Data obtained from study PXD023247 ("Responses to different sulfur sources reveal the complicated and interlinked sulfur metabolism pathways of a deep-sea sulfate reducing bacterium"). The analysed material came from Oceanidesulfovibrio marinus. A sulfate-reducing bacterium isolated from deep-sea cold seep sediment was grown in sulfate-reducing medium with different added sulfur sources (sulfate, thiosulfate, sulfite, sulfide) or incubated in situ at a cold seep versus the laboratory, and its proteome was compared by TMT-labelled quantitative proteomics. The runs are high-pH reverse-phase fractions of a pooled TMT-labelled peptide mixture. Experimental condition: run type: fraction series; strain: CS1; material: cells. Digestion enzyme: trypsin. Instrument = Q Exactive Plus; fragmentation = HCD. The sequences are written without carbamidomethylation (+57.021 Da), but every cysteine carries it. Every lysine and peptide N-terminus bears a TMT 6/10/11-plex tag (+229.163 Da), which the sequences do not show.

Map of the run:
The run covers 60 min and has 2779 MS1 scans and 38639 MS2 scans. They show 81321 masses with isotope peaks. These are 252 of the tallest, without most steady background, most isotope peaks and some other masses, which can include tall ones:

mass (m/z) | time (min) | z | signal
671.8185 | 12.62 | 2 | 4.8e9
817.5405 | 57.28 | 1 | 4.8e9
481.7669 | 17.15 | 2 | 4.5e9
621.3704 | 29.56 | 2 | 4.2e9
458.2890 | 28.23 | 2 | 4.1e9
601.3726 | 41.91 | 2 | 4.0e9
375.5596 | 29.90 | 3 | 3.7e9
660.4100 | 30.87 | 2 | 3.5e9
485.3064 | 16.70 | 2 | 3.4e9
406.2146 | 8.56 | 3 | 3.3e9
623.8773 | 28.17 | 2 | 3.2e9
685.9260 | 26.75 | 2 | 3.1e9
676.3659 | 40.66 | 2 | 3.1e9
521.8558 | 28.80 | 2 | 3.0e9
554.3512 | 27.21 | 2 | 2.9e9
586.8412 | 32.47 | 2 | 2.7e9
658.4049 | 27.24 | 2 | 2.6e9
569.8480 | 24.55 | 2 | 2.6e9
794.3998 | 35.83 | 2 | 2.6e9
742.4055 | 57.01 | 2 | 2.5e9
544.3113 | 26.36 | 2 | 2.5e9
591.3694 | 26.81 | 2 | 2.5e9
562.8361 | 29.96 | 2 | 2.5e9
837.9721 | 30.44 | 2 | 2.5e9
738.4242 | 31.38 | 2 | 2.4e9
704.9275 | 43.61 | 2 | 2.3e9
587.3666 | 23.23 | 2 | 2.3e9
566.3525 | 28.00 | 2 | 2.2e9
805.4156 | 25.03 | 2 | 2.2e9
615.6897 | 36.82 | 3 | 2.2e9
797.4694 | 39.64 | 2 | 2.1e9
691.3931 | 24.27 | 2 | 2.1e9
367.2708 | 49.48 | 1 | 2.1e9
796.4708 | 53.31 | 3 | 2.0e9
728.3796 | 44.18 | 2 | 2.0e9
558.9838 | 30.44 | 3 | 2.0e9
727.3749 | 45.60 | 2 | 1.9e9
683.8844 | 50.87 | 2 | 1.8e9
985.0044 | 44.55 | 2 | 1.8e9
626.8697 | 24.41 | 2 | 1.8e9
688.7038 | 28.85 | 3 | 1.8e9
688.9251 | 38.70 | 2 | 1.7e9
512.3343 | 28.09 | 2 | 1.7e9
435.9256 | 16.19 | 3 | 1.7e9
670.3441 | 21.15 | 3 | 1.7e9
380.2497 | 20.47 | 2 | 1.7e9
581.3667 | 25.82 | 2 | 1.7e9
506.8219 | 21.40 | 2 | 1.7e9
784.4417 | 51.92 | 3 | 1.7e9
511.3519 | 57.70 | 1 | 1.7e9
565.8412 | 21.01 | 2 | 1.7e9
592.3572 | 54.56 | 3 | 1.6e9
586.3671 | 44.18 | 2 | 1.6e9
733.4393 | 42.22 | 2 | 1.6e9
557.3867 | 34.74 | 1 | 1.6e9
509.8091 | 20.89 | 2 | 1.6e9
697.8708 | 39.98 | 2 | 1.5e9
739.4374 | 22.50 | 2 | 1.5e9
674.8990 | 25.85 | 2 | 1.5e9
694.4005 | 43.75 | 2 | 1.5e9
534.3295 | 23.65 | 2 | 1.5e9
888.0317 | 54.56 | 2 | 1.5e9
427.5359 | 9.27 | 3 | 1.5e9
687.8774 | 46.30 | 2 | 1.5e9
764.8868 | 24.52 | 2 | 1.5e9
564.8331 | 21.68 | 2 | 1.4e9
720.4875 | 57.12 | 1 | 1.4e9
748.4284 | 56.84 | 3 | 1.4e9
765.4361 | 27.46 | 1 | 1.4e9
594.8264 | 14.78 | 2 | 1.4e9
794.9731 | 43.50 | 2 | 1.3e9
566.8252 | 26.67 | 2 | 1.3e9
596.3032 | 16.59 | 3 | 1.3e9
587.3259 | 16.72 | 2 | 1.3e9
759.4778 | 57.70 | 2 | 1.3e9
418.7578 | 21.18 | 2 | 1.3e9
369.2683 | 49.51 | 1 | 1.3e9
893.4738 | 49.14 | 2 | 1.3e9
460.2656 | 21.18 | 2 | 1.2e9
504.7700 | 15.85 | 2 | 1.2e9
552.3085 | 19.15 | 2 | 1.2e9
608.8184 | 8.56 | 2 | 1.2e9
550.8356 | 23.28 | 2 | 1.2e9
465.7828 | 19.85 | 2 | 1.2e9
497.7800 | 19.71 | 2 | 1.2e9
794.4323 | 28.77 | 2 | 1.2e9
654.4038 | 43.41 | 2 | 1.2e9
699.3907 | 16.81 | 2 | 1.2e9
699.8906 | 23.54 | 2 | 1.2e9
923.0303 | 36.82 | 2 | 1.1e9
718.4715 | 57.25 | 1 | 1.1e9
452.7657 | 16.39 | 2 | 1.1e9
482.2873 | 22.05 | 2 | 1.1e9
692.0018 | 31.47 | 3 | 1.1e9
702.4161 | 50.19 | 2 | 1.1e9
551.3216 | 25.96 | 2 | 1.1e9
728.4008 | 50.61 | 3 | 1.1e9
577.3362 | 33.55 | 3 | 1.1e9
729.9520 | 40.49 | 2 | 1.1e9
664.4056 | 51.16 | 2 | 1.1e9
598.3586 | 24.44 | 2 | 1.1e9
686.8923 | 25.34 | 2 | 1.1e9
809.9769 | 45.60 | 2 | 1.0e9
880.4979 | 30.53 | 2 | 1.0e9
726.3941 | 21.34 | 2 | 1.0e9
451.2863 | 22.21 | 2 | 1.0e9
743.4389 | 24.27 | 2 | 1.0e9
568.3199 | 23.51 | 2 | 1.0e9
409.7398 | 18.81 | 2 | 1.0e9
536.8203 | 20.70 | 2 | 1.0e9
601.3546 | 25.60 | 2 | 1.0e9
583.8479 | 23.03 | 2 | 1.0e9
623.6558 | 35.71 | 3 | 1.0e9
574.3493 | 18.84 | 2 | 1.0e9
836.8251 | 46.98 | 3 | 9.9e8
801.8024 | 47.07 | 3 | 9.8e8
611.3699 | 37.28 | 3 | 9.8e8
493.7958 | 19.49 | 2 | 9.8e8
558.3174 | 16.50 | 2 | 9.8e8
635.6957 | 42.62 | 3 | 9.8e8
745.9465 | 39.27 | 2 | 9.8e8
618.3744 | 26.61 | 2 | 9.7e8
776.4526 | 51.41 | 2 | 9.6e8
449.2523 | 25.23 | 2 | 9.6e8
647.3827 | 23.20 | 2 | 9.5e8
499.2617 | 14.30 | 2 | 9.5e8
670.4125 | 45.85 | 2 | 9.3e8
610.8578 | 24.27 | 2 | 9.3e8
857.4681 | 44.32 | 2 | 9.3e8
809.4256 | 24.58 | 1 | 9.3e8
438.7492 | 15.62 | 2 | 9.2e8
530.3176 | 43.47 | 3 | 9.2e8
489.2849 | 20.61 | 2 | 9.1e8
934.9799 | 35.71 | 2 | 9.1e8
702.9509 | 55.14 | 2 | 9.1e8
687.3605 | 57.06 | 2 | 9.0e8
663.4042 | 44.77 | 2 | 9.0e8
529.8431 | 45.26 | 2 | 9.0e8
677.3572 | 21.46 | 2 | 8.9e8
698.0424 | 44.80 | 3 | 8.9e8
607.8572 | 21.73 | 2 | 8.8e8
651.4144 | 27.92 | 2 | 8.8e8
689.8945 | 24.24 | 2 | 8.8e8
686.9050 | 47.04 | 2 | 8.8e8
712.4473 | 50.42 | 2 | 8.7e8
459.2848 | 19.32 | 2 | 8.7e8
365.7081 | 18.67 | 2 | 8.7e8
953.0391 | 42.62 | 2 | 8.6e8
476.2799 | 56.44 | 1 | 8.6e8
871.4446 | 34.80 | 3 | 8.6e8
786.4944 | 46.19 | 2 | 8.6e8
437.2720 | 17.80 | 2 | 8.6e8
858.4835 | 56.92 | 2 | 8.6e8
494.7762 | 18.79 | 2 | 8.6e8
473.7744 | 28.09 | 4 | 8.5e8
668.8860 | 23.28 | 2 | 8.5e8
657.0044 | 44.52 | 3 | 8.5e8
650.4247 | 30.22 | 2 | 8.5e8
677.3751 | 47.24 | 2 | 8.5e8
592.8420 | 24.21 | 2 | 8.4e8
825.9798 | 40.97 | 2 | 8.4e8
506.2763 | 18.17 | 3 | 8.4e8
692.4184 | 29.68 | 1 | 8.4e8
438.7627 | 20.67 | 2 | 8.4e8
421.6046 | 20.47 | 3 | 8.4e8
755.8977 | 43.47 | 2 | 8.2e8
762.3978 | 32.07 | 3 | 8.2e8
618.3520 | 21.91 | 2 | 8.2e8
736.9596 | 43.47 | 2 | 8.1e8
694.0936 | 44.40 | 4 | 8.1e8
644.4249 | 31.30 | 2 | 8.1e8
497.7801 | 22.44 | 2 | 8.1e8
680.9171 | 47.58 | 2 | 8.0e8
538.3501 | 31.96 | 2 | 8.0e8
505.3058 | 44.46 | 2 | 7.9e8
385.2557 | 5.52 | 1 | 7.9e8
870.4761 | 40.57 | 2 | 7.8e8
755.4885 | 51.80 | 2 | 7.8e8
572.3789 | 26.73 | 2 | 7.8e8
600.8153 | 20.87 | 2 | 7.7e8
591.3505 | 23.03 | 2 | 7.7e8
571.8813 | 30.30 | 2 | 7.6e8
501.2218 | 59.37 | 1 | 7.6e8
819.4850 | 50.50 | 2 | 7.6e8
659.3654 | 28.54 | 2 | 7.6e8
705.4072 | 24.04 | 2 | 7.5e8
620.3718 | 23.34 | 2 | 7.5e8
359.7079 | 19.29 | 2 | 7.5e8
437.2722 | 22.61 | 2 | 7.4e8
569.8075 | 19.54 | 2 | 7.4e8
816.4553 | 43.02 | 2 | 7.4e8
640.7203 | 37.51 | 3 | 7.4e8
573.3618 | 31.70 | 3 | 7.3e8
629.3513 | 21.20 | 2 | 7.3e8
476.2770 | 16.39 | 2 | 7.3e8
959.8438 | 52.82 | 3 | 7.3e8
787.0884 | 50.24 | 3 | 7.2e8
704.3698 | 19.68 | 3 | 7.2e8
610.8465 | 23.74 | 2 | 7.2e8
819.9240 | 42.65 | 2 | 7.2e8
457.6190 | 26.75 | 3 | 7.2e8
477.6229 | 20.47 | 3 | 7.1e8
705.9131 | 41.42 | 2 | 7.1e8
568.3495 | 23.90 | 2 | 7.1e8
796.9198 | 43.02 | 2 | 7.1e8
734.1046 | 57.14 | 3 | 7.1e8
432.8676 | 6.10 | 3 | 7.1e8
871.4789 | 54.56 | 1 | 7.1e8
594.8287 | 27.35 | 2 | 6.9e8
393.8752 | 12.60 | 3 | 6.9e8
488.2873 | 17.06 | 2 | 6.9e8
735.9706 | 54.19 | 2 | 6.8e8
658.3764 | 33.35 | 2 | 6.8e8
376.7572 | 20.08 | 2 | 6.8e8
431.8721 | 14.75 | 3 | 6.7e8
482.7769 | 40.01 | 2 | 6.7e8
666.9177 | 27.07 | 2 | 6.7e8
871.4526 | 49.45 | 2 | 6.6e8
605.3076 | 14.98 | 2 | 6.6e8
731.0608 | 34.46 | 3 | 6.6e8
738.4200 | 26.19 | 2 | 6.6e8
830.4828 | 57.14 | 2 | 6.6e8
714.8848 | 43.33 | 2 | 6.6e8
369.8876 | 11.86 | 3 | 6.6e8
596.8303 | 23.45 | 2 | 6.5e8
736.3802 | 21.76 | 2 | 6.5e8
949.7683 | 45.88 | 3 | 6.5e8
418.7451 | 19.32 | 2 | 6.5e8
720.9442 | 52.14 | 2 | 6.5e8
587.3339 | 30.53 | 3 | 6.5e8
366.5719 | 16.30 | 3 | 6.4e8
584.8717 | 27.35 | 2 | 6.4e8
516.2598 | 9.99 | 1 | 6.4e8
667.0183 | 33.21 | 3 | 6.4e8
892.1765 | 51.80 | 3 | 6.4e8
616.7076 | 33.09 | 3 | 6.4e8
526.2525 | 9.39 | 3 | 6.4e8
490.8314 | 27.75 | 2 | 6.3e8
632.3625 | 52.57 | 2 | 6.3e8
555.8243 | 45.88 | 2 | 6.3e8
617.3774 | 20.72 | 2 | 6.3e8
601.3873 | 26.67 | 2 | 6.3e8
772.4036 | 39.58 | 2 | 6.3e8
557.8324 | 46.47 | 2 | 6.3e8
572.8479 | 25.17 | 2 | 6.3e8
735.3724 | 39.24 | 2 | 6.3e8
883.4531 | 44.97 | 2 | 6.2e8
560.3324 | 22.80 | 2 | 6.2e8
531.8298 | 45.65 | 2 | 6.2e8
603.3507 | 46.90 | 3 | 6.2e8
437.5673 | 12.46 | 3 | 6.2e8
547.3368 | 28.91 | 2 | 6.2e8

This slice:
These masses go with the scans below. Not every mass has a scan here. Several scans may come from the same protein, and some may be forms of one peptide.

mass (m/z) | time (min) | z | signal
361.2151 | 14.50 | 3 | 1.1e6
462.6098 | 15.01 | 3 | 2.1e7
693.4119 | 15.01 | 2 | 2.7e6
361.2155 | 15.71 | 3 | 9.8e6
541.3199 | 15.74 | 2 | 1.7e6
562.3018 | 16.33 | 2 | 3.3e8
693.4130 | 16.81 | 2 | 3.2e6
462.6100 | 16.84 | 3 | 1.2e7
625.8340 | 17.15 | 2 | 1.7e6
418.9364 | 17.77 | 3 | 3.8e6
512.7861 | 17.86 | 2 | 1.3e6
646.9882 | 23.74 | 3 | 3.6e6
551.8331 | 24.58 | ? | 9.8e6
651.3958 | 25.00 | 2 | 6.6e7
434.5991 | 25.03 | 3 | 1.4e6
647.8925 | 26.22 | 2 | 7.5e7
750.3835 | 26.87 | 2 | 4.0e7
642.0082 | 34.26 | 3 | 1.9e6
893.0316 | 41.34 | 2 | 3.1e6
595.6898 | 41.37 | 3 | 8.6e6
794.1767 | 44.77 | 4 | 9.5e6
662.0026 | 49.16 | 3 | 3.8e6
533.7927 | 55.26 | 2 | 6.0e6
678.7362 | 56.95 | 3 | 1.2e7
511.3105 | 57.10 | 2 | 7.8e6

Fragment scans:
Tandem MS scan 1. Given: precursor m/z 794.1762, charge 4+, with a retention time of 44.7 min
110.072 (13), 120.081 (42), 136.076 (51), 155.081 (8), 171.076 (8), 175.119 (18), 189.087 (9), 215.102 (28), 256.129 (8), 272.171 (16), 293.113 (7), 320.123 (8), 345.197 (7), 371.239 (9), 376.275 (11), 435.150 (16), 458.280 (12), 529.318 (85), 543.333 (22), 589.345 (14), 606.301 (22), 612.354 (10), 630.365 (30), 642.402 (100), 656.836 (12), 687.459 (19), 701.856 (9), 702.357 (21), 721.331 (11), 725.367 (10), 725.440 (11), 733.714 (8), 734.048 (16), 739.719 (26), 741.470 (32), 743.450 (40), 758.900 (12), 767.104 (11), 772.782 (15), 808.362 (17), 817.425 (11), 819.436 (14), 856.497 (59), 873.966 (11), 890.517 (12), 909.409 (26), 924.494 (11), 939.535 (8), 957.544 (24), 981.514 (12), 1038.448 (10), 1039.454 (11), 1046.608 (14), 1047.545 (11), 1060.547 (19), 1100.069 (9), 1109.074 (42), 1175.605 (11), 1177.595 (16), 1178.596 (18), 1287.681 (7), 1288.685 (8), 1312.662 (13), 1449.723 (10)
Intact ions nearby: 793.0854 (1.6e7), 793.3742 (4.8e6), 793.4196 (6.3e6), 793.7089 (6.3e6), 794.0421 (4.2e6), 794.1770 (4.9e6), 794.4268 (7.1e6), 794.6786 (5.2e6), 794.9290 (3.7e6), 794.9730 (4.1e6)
Peptide: DIAIVDTPGTNTLLAHHQEVTEGFIPR
Probability: 0.99
From: GTP-binding protein HSR1 (DQK91_11945, A0A6P1ZGG6)
Interpreted peaks: immonium H at 110.072, immonium F at 120.081, internal-PG at 155.081, y1 at 175.119, internal-VD at 215.102, internal-TPG at 256.129, y2 at 272.171, b1 at 345.197, b2 at 458.280, b3 at 529.318, y5 at 589.345, b4 at 642.402, y11++ at 656.836, y12++ at 725.367, y20+++ at 739.719, b5 at 741.470, y14++ at 817.425, y7 at 819.436, b6 at 856.497, y15++ at 873.966, y16++ at 924.494, b7-H2O at 939.535, b7 at 957.544, y17++ at 981.514, y9 at 1047.545, y19++ at 1060.547, y20-H2O++ at 1100.069, y20++ at 1109.074, y10 at 1175.605, y11 at 1312.662, y12 at 1449.723
Likely also present: DAITIFGDDYETSDGTCIR/3 at m/z 793.37, with y5 at 606.301, b4 at 630.365, y6 at 721.331, b5 at 743.450, y7 at 808.362, b6 at 890.517, y8 at 909.409, y9 at 1038.448, b9 at 1177.595

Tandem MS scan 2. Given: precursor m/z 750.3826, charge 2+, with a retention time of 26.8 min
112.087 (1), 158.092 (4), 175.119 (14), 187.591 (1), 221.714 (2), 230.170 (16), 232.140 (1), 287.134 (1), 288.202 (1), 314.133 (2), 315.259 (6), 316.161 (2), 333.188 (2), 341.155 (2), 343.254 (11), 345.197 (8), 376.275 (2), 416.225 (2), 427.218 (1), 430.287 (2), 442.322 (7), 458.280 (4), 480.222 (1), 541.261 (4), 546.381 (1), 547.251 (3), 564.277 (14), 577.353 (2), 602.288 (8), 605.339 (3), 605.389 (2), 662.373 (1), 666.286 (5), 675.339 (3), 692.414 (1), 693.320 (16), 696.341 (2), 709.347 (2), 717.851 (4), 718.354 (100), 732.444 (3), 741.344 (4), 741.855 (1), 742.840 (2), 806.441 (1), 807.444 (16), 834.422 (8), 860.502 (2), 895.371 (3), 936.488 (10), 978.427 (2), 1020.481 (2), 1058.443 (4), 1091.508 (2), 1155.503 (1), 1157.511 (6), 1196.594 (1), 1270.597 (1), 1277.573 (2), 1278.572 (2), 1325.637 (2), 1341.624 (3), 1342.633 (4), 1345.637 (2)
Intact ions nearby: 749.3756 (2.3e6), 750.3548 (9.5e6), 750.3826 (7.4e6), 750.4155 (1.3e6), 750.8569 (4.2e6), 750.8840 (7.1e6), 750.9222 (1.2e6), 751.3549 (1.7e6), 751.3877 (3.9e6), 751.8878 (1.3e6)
Peptide: IVYSDEPYER
Probability: 0.99
From: GTP-binding protein HSR1 (DQK91_11945, A0A6P1ZGG6)
Interpreted peaks: immonium R-NH3 at 112.087, y1-NH3 at 158.092, y1 at 175.119, cleaved tag at 230.170, y2-NH3 at 287.134, a1 at 315.259, b1 at 343.254, b2 at 442.322, y4-NH3 at 547.251, y4 at 564.277, b3 at 605.389, b4 at 692.414, y5 at 693.320, b5 at 807.444, y7 at 895.371, b6 at 936.488, y8 at 1058.443, y9 at 1157.511, b8 at 1196.594, b9 at 1325.637
Likely also present: DLFGGDGEM(ox)TGR/2 at m/z 750.35, with y2 at 232.140, y3 at 333.188, b2 at 458.280, y4 at 480.222, b4 at 662.373, y6 at 666.286, b6 at 834.422, b8 at 1020.481, y11 at 1155.503

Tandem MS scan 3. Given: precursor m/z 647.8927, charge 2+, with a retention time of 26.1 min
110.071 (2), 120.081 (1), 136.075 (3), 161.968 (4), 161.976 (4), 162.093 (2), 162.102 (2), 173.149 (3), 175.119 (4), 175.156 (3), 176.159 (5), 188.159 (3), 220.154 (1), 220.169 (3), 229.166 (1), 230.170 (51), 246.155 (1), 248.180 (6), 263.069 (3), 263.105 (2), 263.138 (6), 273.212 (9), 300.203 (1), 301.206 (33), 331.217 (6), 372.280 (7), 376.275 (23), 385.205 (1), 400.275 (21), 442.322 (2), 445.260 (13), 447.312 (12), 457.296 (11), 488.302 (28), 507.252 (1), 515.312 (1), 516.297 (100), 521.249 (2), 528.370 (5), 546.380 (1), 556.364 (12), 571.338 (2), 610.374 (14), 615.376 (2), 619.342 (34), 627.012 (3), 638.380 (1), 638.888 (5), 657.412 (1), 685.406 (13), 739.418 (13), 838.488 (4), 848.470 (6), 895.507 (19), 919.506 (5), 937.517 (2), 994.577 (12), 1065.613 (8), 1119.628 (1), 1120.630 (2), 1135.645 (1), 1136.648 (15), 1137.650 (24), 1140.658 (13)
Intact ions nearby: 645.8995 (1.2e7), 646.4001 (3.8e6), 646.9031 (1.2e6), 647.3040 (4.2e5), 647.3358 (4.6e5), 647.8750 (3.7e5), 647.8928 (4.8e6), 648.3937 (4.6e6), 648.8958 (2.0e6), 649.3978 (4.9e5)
Peptide: AVGVEYAK
Probability: 0.99
From: Choline dehydrogenase (betA, A0ABX6NM91)
Interpreted peaks: immonium Y at 136.075, cleaved tag at 230.170, a1 at 273.212, b1 at 301.206, a2 at 372.280, y1 at 376.275, internal-VGVE at 385.205, b2 at 400.275, y2 at 447.312, b3 at 457.296, a4 at 528.370, b4 at 556.364, y3 at 610.374, p-H2O++ at 638.888, a5 at 657.412, b5 at 685.406, y4 at 739.418, y5 at 838.488, b6 at 848.470, y6 at 895.507, b7 at 919.506, y7 at 994.577

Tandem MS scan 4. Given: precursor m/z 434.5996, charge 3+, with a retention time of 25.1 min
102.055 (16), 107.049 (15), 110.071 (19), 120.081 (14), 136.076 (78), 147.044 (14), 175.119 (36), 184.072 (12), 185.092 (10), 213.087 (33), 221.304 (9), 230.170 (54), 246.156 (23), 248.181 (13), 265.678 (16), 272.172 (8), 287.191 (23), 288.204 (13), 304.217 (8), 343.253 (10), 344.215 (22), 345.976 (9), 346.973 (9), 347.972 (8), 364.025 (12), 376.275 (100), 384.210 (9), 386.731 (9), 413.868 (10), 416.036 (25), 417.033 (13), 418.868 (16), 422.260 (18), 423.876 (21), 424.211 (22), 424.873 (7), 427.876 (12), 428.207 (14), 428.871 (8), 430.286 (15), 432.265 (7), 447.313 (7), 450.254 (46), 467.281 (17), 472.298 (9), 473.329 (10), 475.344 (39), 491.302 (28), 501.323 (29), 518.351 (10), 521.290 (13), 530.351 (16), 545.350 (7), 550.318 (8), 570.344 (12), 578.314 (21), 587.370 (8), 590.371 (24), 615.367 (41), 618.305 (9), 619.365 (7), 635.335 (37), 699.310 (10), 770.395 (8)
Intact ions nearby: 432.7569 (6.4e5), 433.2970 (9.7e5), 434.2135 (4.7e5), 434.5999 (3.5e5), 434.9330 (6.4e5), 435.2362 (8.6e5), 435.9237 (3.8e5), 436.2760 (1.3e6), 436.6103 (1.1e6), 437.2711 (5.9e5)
Peptide: LSANPDVK
Probability: 0.99
From: Choline dehydrogenase (betA, A0ABX6NM91)
Interpreted peaks: cleaved tag at 230.170, b1 at 343.253, y4++ at 344.215, y1 at 376.275, b2 at 430.286, a3 at 473.329, y2 at 475.344, b3 at 501.323, a4 at 587.370, y3 at 590.371, b4 at 615.367

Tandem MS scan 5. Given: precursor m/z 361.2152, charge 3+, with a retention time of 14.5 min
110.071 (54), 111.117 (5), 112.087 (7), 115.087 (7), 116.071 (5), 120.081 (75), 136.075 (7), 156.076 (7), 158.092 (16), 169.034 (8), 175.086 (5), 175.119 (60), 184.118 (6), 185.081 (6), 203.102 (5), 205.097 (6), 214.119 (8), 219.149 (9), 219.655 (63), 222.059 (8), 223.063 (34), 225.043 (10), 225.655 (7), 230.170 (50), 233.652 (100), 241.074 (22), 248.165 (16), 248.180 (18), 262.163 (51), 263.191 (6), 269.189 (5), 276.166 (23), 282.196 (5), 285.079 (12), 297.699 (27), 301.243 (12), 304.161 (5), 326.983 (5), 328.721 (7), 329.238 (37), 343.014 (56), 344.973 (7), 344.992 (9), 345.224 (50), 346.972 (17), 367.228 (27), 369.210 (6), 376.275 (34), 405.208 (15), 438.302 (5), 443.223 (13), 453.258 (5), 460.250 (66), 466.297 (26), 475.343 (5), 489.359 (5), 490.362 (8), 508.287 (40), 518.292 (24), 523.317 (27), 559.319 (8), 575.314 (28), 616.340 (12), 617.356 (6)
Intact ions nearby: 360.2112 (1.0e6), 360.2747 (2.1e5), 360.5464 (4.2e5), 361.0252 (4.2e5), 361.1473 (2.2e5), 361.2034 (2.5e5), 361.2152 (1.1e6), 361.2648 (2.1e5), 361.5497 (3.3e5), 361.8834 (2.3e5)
Peptide: VHGVDGLR
Probability: 0.99
From: Choline dehydrogenase (betA, A0ABX6NM91)
Interpreted peaks: immonium H at 110.071, immonium R-NH3 at 112.087, y1-NH3 at 158.092, y1 at 175.119, cleaved tag at 230.170, b2++ at 233.652, b3++ at 262.163, a1 at 301.243, b1 at 329.238, y3 at 345.224, b5++ at 369.210, a2 at 438.302, y4-NH3 at 443.223, y4 at 460.250, b2 at 466.297, b3 at 523.317, y5 at 559.319, y6 at 616.340

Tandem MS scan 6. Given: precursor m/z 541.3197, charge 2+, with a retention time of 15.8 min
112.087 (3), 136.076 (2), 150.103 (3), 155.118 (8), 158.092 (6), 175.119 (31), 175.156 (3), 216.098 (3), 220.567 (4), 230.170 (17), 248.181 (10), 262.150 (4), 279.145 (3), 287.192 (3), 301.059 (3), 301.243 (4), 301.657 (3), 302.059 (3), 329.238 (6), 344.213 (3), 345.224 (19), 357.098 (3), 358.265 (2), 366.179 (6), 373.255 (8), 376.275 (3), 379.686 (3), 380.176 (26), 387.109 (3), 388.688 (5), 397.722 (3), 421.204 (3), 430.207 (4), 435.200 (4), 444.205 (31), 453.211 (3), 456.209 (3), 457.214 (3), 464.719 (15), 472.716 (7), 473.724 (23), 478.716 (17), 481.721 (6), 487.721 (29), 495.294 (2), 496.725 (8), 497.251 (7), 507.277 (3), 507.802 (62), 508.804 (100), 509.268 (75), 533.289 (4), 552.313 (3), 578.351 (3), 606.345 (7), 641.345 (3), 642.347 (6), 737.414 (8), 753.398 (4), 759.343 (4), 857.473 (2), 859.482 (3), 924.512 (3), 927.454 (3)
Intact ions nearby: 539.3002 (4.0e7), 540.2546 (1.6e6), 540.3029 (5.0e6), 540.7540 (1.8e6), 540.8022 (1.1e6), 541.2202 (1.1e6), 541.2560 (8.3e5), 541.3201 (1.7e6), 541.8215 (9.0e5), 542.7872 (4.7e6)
Same neutral mass as scan 5, in a different charge state. Recurring here: that scan's b1, y1 and y3.
Peptide: VHGVDGLR
Probability: 0.90
From: Choline dehydrogenase (betA, A0ABX6NM91)
Interpreted peaks: immonium R-NH3 at 112.087, y1-NH3 at 158.092, y1 at 175.119, cleaved tag at 230.170, a1 at 301.243, b1 at 329.238, y3 at 345.224, b6++ at 397.722, b5 at 737.414, y7 at 753.398

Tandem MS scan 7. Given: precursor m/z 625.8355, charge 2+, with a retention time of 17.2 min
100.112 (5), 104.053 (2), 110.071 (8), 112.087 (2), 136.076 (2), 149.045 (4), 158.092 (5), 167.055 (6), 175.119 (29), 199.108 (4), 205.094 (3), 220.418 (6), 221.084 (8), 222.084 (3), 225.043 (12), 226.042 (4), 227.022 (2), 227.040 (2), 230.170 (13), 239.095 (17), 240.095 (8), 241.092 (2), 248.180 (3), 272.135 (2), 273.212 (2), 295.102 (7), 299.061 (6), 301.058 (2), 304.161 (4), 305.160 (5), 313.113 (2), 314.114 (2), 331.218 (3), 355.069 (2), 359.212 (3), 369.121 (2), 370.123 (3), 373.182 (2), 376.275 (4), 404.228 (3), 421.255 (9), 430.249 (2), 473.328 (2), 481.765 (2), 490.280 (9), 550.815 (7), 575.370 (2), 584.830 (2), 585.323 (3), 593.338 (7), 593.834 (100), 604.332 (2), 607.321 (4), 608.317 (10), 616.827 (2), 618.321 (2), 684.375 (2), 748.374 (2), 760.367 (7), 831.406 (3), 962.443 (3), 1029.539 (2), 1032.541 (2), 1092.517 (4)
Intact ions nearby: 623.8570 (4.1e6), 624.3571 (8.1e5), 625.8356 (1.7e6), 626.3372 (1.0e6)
Peptide: EM(ox)EIITNR
Probability: 0.60
Not ruled out: other, 0.40
From: GTP-binding protein HSR1 (DQK91_11945, A0A6P1ZGG6), if the peptide is right
Interpreted peaks: immonium M at 104.053, immonium R-NH3 at 112.087, y1-NH3 at 158.092, y1 at 175.119, cleaved tag at 230.170, y2-NH3 at 272.135, a1 at 331.218, b1 at 359.212, y3-NH3 at 373.182, p-CH4SO++ at 593.834, p-H2O++ at 616.827, b4-CH4SO at 684.375, b4 at 748.374

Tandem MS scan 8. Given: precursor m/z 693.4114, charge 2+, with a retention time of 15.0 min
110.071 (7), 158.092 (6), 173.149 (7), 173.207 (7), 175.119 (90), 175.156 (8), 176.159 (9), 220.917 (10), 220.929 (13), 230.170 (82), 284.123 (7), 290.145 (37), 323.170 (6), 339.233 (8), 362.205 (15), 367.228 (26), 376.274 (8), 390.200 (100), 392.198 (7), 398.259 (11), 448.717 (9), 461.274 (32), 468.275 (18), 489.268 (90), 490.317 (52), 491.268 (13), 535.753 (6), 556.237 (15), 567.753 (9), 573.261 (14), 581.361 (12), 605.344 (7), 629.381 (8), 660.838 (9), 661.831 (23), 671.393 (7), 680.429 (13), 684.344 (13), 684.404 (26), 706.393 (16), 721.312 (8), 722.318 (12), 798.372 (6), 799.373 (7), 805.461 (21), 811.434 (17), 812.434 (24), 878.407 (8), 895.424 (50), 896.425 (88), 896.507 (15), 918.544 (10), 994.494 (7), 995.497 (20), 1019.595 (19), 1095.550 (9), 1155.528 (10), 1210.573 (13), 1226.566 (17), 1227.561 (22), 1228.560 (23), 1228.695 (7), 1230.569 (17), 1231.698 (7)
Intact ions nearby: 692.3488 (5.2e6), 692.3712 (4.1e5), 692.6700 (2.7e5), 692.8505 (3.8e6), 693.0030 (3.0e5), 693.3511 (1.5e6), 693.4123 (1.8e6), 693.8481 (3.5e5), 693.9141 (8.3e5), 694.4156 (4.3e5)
Peptide: HTIVTN(deam)GGK
Probability: 0.99
From: Pyridoxal phosphate-dependent aminotransferase (E8L03_14165, A0ABX6NHG1)
Interpreted peaks: immonium H at 110.071, cleaved tag at 230.170, a1 at 339.233, b1 at 367.228, y1 at 376.274, b2 at 468.275, y3 at 490.317, b3 at 581.361, y4 at 605.344, b4 at 680.429, p-H2O++ at 684.404, y5 at 706.393, y6 at 805.461, b6 at 896.507, y7 at 918.544, y8 at 1019.595

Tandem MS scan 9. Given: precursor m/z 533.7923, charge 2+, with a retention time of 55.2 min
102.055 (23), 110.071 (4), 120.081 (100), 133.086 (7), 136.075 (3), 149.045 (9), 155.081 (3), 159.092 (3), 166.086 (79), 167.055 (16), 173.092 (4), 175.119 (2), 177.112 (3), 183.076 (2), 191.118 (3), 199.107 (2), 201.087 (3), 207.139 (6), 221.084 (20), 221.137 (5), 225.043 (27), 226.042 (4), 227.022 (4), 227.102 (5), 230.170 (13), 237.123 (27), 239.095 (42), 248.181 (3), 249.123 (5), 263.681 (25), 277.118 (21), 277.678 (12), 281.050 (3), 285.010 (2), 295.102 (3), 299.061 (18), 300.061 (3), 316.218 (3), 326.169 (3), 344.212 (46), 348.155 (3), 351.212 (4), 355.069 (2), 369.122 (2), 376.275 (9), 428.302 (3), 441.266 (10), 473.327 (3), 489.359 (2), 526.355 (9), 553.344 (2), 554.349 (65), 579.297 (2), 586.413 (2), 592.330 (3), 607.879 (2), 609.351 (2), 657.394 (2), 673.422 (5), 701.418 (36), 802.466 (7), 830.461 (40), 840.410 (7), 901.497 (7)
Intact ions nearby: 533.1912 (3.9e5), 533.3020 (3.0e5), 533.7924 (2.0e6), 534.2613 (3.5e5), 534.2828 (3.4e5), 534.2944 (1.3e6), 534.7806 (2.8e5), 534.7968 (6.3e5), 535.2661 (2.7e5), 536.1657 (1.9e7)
Peptide: NPLFEAF
Probability: 0.99
From: Choline dehydrogenase (betA, A0ABX6NM91)
Interpreted peaks: immonium E at 102.055, immonium F at 120.081, y1 at 166.086, internal-EA-CO at 173.092, internal-EA-H2O at 183.076, internal-EA at 201.087, cleaved tag at 230.170, y2 at 237.123, internal-FE-CO at 249.123, internal-FE at 277.118, a1 at 316.218, b1 at 344.212, y3-H2O at 348.155, b2 at 441.266, a3 at 526.355, b3 at 554.349, a4 at 673.422, b4 at 701.418, a5 at 802.466, b5 at 830.461, b6 at 901.497

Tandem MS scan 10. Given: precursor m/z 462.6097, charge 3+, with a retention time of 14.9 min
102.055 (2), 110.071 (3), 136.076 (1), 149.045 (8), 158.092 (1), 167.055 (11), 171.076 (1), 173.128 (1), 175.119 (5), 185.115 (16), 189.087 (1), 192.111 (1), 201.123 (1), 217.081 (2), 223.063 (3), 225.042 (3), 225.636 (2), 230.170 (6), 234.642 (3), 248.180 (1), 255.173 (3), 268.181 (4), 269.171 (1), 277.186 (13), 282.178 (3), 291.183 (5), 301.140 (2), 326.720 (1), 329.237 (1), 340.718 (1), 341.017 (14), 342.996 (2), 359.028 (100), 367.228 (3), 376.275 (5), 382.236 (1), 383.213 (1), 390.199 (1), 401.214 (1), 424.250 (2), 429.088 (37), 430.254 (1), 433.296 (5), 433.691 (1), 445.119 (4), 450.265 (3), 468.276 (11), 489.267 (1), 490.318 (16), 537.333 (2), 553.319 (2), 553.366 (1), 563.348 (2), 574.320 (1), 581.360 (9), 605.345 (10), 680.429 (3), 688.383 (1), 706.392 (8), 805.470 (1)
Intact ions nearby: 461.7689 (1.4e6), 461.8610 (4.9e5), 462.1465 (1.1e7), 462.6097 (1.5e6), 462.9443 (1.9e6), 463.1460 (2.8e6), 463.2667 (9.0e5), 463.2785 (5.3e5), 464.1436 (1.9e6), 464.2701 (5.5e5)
Same neutral mass as scan 8, at another charge and at about the same time. The peaks in common include scan 8's b1, b2, b3, b4, y1, y3, y4 and y5.
Peptide: HTIVTN(deam)GGK
Probability: 0.99
From: Pyridoxal phosphate-dependent aminotransferase (E8L03_14165, A0ABX6NHG1)
Interpreted peaks: immonium H at 110.071, b2-H2O++ at 225.636, cleaved tag at 230.170, b2++ at 234.642, b3-H2O++ at 282.178, b3++ at 291.183, b4++ at 340.718, b1 at 367.228, y1 at 376.275, b5-H2O++ at 382.236, y2 at 433.296, b2-H2O at 450.265, b2 at 468.276, y3 at 490.318, a3 at 553.366, b3-H2O at 563.348, b3 at 581.360, y4 at 605.345, b4 at 680.429, y5-H2O at 688.383, y5 at 706.392

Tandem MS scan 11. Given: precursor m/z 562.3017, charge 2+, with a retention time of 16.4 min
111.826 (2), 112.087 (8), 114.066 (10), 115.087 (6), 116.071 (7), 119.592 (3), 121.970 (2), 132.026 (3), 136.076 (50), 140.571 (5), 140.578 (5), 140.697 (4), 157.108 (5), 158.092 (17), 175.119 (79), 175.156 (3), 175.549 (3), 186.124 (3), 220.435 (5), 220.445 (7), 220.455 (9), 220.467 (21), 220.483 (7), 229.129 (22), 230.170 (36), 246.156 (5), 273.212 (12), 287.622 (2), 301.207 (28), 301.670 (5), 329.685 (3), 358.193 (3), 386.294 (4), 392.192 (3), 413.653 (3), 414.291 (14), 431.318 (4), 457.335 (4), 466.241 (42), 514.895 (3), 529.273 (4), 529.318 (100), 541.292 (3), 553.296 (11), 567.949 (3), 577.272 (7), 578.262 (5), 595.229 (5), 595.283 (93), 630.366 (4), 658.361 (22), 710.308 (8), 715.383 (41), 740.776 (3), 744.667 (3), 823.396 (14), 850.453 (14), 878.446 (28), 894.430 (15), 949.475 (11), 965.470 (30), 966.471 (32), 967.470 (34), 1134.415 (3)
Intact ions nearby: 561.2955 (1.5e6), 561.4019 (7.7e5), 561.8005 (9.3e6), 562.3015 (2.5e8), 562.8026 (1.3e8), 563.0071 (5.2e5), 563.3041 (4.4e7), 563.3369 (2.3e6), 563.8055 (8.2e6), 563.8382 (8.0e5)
Peptide: AIDEGYAR
Probability: 0.99
From: Pyridoxal phosphate-dependent aminotransferase (E8L03_14165, A0ABX6NHG1)
Interpreted peaks: immonium R-NH3 at 112.087, immonium Y at 136.076, y1-H2O at 157.108, y1-NH3 at 158.092, y1 at 175.119, y2-NH3 at 229.129, cleaved tag at 230.170, y2 at 246.156, a1 at 273.212, b1 at 301.207, a2 at 386.294, y3-NH3 at 392.192, b2 at 414.291, y4 at 466.241, b3 at 529.318, p-H2O++ at 553.296, y5-H2O at 577.272, y5-NH3 at 578.262, y5 at 595.283, a4 at 630.366, b4 at 658.361, y6 at 710.308, b5 at 715.383, y7 at 823.396, a6 at 850.453, b6 at 878.446, b7 at 949.475

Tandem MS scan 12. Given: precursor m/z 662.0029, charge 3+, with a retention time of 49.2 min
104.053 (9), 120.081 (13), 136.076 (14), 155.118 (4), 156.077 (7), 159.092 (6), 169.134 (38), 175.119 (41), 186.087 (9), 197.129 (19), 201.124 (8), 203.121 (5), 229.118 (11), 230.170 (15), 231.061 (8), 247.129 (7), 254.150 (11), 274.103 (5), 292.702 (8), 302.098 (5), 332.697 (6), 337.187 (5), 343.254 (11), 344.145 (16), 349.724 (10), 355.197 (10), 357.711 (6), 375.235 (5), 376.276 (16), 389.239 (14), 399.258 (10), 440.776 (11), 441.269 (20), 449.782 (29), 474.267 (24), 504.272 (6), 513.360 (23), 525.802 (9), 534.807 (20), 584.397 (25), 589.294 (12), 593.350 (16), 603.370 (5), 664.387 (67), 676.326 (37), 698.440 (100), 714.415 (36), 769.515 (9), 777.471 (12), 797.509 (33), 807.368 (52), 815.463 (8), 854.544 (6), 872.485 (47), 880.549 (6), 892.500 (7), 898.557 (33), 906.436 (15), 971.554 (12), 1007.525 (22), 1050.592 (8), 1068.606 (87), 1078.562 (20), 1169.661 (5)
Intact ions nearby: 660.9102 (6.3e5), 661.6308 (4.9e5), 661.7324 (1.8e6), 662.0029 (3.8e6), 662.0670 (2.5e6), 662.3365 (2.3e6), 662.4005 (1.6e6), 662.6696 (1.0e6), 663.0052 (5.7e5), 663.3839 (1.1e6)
Peptide: ISYALDDAVMSDALDR
Probability: 0.99
From: Pyridoxal phosphate-dependent aminotransferase (E8L03_14165, A0ABX6NHG1)
Interpreted peaks: immonium M at 104.053, immonium Y at 136.076, y1 at 175.119, cleaved tag at 230.170, internal-SDA at 274.103, internal-DDA at 302.098, b1 at 343.254, internal-LDD at 344.145, y4 at 474.267, y5 at 589.294, b3 at 593.350, b4 at 664.387, y6 at 676.326, b5 at 777.471, y7 at 807.368, b6 at 892.500, y8 at 906.436, b7 at 1007.525, b8 at 1078.562

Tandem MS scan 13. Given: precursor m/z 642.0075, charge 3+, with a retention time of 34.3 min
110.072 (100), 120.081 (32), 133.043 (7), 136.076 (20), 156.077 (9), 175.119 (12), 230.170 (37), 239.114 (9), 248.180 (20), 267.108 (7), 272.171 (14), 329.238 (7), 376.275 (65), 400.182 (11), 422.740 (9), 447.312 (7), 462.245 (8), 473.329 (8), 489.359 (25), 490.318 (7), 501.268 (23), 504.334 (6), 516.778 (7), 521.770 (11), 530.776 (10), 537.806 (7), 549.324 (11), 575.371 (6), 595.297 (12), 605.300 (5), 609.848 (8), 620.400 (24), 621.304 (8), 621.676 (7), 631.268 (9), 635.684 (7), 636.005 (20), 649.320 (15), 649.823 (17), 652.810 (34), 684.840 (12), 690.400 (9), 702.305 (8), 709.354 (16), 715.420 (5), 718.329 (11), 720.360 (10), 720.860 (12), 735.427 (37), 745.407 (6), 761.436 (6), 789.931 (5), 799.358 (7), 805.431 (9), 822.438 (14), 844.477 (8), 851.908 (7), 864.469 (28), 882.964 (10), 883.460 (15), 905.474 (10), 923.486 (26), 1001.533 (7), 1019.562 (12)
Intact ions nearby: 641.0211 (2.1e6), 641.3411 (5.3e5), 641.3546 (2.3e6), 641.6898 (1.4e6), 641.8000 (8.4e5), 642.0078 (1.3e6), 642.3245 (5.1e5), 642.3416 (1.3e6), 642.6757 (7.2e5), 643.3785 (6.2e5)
Peptide: VGYCLTHEDMIK
Probability: 0.99
From: Pyridoxal phosphate-dependent aminotransferase (E8L03_14165, A0ABX6NHG1)
Interpreted peaks: immonium H at 110.072, immonium C(cam) at 133.043, immonium Y at 136.076, cleaved tag at 230.170, internal-TH at 239.114, internal-HE at 267.108, b1 at 329.238, y1 at 376.275, y2 at 489.359, y6++ at 501.268, b7-H2O++ at 521.770, b7++ at 530.776, b3 at 549.324, b8++ at 595.297, y3 at 620.400, p-H2O+++ at 636.005, b9++ at 652.810, b4 at 709.354, b10++ at 718.329, y4 at 735.427, b5 at 822.438, y5 at 864.469, b6-H2O at 905.474, b6 at 923.486, y6 at 1001.533

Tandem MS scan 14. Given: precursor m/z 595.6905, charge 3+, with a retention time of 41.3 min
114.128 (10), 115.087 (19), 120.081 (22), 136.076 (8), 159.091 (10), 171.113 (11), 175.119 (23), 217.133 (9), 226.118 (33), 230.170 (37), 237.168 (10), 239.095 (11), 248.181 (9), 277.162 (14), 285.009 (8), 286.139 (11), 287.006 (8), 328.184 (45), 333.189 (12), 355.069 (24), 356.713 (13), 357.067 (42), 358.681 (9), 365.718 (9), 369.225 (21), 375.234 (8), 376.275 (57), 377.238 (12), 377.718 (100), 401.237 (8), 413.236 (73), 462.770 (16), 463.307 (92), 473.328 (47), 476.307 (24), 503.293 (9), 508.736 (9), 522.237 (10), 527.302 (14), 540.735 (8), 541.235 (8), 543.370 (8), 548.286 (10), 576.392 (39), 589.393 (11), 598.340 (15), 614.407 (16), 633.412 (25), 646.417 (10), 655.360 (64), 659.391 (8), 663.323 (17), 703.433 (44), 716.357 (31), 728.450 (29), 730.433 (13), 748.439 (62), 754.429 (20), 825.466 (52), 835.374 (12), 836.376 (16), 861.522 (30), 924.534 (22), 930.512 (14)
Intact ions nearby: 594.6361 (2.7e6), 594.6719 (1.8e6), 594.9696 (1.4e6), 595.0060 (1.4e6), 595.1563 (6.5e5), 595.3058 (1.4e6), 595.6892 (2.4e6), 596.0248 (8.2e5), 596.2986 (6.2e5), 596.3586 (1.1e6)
Peptide: APEQVAVLN(deam)GLSK
Probability: 0.90
From: Pyridoxal phosphate-dependent aminotransferase (E8L03_14165, A0ABX6NHG1)
Interpreted peaks: cleaved tag at 230.170, internal-LN(deam)G at 286.139, internal-VLN(deam) at 328.184, y5-H2O++ at 365.718, y1 at 376.275, y2 at 463.307, b3 at 527.302, y3 at 576.392, y4 at 633.412, b4 at 655.360, y5-H2O at 730.433, y5 at 748.439, b5 at 754.429, b6 at 825.466, y6 at 861.522, b7 at 924.534

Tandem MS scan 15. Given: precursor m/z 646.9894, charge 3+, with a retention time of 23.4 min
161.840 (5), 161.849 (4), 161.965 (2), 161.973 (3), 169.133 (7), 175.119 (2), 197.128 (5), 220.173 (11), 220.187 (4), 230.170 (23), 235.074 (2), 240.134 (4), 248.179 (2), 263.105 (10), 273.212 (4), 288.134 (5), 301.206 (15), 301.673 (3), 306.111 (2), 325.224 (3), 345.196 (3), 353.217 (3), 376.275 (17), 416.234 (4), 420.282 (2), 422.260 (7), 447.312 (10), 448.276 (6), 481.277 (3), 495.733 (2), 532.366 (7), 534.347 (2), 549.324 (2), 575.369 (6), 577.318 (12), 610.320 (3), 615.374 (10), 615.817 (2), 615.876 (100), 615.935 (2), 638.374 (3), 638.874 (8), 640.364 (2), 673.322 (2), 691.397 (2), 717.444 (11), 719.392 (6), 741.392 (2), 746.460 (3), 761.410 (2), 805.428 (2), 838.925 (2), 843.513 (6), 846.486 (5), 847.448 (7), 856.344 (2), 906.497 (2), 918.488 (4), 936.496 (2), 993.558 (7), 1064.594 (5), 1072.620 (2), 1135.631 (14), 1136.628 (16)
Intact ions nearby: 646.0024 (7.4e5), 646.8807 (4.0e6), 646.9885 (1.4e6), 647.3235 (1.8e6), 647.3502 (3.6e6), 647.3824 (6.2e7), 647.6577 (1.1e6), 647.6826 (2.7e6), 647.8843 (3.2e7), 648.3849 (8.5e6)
Peptide: not identified
A peptide near this m/z would explain some peaks: AFEAAQAK/2 at m/z 647.38, with y1 at 376.275, y2 at 447.312, b2 at 448.276, y3 at 575.369, b3 at 577.318, y5 at 717.444, b5 at 719.392, y6 at 846.486, b6 at 847.448, b7 at 918.488, y7 at 993.558

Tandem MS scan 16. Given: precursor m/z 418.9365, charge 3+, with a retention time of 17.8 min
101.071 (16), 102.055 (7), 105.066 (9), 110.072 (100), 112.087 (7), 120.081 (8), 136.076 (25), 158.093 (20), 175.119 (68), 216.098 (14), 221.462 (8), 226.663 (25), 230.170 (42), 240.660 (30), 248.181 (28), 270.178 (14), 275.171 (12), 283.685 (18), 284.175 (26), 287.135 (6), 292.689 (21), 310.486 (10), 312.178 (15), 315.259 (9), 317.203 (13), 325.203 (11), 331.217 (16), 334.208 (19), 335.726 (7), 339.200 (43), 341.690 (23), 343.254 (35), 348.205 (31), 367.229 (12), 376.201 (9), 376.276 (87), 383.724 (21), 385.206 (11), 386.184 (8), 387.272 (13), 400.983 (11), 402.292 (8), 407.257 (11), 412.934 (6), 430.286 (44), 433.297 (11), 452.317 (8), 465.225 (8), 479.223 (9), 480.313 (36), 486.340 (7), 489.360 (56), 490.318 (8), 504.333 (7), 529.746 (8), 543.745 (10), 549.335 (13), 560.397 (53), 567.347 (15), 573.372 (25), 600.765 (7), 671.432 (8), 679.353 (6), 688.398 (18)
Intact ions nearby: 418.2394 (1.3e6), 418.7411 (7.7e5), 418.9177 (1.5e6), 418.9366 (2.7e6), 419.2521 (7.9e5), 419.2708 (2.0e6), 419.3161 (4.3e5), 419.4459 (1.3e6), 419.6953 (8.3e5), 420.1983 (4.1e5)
Peptide: LHSQALK
Probability: 0.99
From: Choline dehydrogenase (betA, A0ABX6NM91)
Interpreted peaks: immonium Q at 101.071, immonium H at 110.072, internal-SQ at 216.098, cleaved tag at 230.170, b2++ at 240.660, b3-H2O++ at 275.171, b3++ at 284.175, internal-SQA at 287.135, a1 at 315.259, b4-H2O++ at 339.200, b1 at 343.254, b4++ at 348.205, y1 at 376.276, b5++ at 383.724, p-H2O+++ at 412.934, a2 at 452.317, b2 at 480.313, y2 at 489.360, b3-H2O at 549.335, y3 at 560.397, b3 at 567.347, y4-NH3 at 671.432
Likely also present: TVHDSVVLR/3 at m/z 418.92, with y1 at 175.119, y3 at 387.272, b2 at 430.286, y4 at 486.340, y5 at 573.372, y6 at 688.398

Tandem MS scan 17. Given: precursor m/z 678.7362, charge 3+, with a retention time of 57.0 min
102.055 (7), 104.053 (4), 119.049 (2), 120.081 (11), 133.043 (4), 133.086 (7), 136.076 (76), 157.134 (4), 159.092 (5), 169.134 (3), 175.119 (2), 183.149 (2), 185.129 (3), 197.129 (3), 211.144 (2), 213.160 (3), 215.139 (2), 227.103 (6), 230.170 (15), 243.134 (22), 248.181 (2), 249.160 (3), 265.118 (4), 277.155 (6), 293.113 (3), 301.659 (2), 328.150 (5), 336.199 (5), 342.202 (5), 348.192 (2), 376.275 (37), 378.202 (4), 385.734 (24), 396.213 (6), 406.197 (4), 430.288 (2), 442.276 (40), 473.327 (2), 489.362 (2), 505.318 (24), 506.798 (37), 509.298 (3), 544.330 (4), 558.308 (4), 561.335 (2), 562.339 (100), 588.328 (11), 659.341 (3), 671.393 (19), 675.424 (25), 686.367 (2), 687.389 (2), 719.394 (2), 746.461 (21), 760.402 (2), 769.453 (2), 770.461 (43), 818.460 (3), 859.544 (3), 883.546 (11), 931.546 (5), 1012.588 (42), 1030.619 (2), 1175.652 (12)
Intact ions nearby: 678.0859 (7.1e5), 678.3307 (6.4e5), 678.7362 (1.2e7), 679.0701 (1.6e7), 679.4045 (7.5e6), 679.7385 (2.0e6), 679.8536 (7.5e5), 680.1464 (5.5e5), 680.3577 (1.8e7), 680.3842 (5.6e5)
Peptide: EQALVLEYLALGEK
Probability: 0.99
From: GTP-binding protein HSR1 (DQK91_11945, A0A6P1ZGG6)
Interpreted peaks: immonium E at 102.055, immonium Y at 136.076, internal-AL-CO at 157.134, internal-AL at 185.129, internal-LV at 213.160, internal-LE-CO at 215.139, cleaved tag at 230.170, internal-LE at 243.134, internal-YL-CO at 249.160, internal-EY-CO at 265.118, internal-YL at 277.155, internal-EY at 293.113, internal-VLE at 342.202, internal-YLA at 348.192, y1 at 376.275, internal-LEY at 406.197, y2 at 505.318, y3-H2O at 544.330, b3 at 558.308, y3 at 562.339, b4 at 671.393, y4 at 675.424, y5 at 746.461, b5 at 770.461, y6 at 859.544, b6 at 883.546, b7 at 1012.588, b8 at 1175.652

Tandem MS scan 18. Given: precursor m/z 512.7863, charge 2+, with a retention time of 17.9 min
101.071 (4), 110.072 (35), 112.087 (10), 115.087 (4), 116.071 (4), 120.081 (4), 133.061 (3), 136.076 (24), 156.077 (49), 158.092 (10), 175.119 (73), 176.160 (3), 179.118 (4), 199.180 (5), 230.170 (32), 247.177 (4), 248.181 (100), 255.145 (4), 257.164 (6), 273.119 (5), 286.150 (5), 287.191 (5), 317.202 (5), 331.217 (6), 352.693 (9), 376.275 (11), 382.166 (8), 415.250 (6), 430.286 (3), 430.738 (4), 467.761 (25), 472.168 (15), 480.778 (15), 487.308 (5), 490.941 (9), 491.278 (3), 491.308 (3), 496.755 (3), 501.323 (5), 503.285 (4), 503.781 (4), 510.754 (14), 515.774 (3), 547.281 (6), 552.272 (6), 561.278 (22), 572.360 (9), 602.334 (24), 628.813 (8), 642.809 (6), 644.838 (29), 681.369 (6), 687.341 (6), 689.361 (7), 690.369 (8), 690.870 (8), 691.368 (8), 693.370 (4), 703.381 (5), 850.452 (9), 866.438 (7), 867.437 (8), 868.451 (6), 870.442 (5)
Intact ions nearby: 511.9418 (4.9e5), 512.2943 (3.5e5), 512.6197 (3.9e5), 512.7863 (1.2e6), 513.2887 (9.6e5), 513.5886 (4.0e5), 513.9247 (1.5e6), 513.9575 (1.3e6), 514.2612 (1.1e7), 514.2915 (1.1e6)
Peptide: SLAAYDR
Probability: 0.90
From: GTP-binding protein HSR1 (DQK91_11945, A0A6P1ZGG6)
Interpreted peaks: immonium R-NH3 at 112.087, immonium Y at 136.076, y1-NH3 at 158.092, y1 at 175.119, cleaved tag at 230.170, y2-NH3 at 273.119, b1 at 317.202, b2 at 430.286, b3 at 501.323, p-H2O++ at 503.781, b4 at 572.360, b6 at 850.452

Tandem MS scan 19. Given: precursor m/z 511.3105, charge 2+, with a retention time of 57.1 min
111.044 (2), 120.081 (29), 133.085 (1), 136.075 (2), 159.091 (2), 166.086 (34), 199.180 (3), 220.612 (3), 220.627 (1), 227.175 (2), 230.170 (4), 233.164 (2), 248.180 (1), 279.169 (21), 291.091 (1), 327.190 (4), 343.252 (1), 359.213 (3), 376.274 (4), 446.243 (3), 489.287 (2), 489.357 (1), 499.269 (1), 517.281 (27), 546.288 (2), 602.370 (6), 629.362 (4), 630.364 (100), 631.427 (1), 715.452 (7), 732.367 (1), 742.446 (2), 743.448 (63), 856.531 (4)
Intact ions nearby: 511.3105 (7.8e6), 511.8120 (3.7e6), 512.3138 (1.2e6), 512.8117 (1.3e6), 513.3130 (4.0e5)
Peptide: ESALILF
Probability: 0.99
From: GTP-binding protein HSR1 (DQK91_11945, A0A6P1ZGG6)
Interpreted peaks: immonium F at 120.081, y1 at 166.086, internal-LI-CO at 199.180, internal-LI at 227.175, cleaved tag at 230.170, y2 at 279.169, b1 at 359.213, b2 at 446.243, a3 at 489.287, b3-H2O at 499.269, b3 at 517.281, a4 at 602.370, b4 at 630.364, a5 at 715.452, b5 at 743.448, b6 at 856.531

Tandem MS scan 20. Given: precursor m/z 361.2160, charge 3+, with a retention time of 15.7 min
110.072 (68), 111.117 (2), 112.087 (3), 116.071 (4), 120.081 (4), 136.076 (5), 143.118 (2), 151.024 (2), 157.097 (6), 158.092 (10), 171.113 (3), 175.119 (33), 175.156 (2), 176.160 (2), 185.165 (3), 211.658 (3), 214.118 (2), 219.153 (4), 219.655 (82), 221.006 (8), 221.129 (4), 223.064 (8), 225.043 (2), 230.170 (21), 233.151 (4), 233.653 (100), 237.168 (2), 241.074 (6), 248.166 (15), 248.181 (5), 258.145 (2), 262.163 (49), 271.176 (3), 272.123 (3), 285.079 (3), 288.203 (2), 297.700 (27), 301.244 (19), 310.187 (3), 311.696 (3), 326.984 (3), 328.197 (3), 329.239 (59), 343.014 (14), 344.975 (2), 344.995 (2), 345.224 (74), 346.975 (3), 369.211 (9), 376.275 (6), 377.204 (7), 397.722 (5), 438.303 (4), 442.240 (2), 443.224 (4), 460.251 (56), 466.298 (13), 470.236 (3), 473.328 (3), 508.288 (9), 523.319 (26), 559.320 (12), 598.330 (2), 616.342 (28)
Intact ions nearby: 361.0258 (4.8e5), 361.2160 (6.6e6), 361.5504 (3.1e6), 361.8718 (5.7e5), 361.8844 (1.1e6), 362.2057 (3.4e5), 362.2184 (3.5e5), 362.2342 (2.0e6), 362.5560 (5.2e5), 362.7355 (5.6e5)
The same neutral mass as scan 6, at another charge and at about the same time. Recurring here: that scan's b1, b6++, y1 and y3.
Peptide: VHGVDGLR
Probability: 0.99
From: Choline dehydrogenase (betA, A0ABX6NM91)
Interpreted peaks: immonium H at 110.072, immonium R-NH3 at 112.087, internal-GL-CO at 143.118, internal-GV at 157.097, y1-NH3 at 158.092, internal-GL at 171.113, y1 at 175.119, cleaved tag at 230.170, b2++ at 233.653, b3++ at 262.163, y2-NH3 at 271.176, internal-GVD at 272.123, y2 at 288.203, a1 at 301.244, b4++ at 311.696, y3-NH3 at 328.197, b1 at 329.239, y3 at 345.224, b5++ at 369.211, y7++ at 377.204, b6++ at 397.722, a2 at 438.303, y4-H2O at 442.240, y4-NH3 at 443.224, y4 at 460.251, b2 at 466.298, b3 at 523.319, y5 at 559.320, y6-H2O at 598.330, y6 at 616.342

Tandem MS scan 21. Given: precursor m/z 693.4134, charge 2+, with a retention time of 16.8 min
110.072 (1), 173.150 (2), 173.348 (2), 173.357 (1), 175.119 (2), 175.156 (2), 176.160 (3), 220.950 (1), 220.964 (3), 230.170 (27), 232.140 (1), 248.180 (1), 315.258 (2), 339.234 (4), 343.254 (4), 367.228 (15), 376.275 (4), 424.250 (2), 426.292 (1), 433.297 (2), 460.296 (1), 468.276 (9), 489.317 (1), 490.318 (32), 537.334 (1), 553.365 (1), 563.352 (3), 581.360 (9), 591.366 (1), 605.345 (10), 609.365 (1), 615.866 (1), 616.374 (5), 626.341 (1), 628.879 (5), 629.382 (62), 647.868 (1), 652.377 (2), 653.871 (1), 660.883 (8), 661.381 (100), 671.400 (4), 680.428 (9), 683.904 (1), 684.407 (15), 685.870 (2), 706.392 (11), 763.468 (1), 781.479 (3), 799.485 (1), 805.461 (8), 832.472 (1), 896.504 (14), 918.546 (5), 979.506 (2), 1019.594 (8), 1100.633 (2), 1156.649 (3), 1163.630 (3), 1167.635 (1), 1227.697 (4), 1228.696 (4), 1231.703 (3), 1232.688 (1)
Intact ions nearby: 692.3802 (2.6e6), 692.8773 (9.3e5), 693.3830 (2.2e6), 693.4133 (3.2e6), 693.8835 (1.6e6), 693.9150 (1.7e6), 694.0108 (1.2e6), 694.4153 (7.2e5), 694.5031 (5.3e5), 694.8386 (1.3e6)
The same precursor as scan 8, but 2 min later. The peaks in common include scan 8's b6, y1, y3, y4, y5, y6, y7 and y8.
Peptide: HTIVTN(deam)GGK
Probability: 0.99
From: Pyridoxal phosphate-dependent aminotransferase (E8L03_14165, A0ABX6NHG1)
Interpreted peaks: immonium H at 110.072, cleaved tag at 230.170, a1 at 339.234, b1 at 367.228, y1 at 376.275, y2 at 433.297, b2 at 468.276, y3 at 490.318, a3 at 553.365, b3-H2O at 563.352, b3 at 581.360, y4 at 605.345, b4 at 680.428, p-H2O++ at 684.407, y5 at 706.392, b5-H2O at 763.468, b5 at 781.479, y6 at 805.461, b6 at 896.504, y7 at 918.546, y8 at 1019.594

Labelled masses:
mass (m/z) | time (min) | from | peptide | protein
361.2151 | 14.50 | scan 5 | VHGVDGLR | betA
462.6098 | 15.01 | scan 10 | HTIVTN(deam)GGK | Pyridoxal phosphate-dependent aminotransferase (A0ABX6NHG1)
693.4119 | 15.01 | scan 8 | HTIVTN(deam)GGK | Pyridoxal phosphate-dependent aminotransferase (A0ABX6NHG1)
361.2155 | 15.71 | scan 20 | VHGVDGLR | betA
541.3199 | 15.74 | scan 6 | VHGVDGLR | betA
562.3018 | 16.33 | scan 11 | AIDEGYAR | Pyridoxal phosphate-dependent aminotransferase (A0ABX6NHG1)
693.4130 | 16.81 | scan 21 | HTIVTN(deam)GGK | Pyridoxal phosphate-dependent aminotransferase (A0ABX6NHG1)
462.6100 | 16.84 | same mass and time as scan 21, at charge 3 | HTIVTN(deam)GGK | Pyridoxal phosphate-dependent aminotransferase (A0ABX6NHG1)
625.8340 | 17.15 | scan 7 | EM(ox)EIITNR (uncertain) | GTP-binding protein HSR1 (A0A6P1ZGG6), if the peptide is right
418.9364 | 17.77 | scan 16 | LHSQALK | betA
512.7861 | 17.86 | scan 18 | SLAAYDR | GTP-binding protein HSR1 (A0A6P1ZGG6)
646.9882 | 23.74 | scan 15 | unknown | -
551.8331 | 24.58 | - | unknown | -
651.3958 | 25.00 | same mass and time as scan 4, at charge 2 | LSANPDVK | betA
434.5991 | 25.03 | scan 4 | LSANPDVK | betA
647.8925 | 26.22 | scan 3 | AVGVEYAK | betA
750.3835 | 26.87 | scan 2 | IVYSDEPYER | GTP-binding protein HSR1 (A0A6P1ZGG6)
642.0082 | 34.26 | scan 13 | VGYCLTHEDMIK | Pyridoxal phosphate-dependent aminotransferase (A0ABX6NHG1)
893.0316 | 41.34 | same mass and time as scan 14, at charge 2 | APEQVAVLN(deam)GLSK | Pyridoxal phosphate-dependent aminotransferase (A0ABX6NHG1)
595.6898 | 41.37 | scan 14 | APEQVAVLN(deam)GLSK | Pyridoxal phosphate-dependent aminotransferase (A0ABX6NHG1)
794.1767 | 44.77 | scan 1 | DIAIVDTPGTNTLLAHHQEVTEGFIPR | GTP-binding protein HSR1 (A0A6P1ZGG6)
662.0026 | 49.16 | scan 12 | ISYALDDAVMSDALDR | Pyridoxal phosphate-dependent aminotransferase (A0ABX6NHG1)
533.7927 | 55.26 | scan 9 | NPLFEAF | betA
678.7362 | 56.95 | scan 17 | EQALVLEYLALGEK | GTP-binding protein HSR1 (A0A6P1ZGG6)
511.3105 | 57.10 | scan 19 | ESALILF | GTP-binding protein HSR1 (A0A6P1ZGG6)

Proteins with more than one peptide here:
- Scans 1, 2, 17, 18 and 19: 5 peptides of GTP-binding protein HSR1 (DQK91_11945, A0A6P1ZGG6). These scans cover residues 27-33, 102-111, 129-155, 293-306 and 319-325 of its 595 residues. Scan 7 may belong here too.
- Scans 3, 4, 5, 6, 9, 16 and 20: 5 peptides of Choline dehydrogenase (betA, A0ABX6NM91). These scans cover residues 23-30, 156-162, 218-224, 232-239 and 491-498 of its 555 residues.
- Scans 8, 10, 11, 12, 13, 14 and 21: 5 peptides of Pyridoxal phosphate-dependent aminotransferase (E8L03_14165, A0ABX6NHG1). These scans cover residues 55-62, 92-100, 225-237, 246-257 and 368-383 of its 391 residues.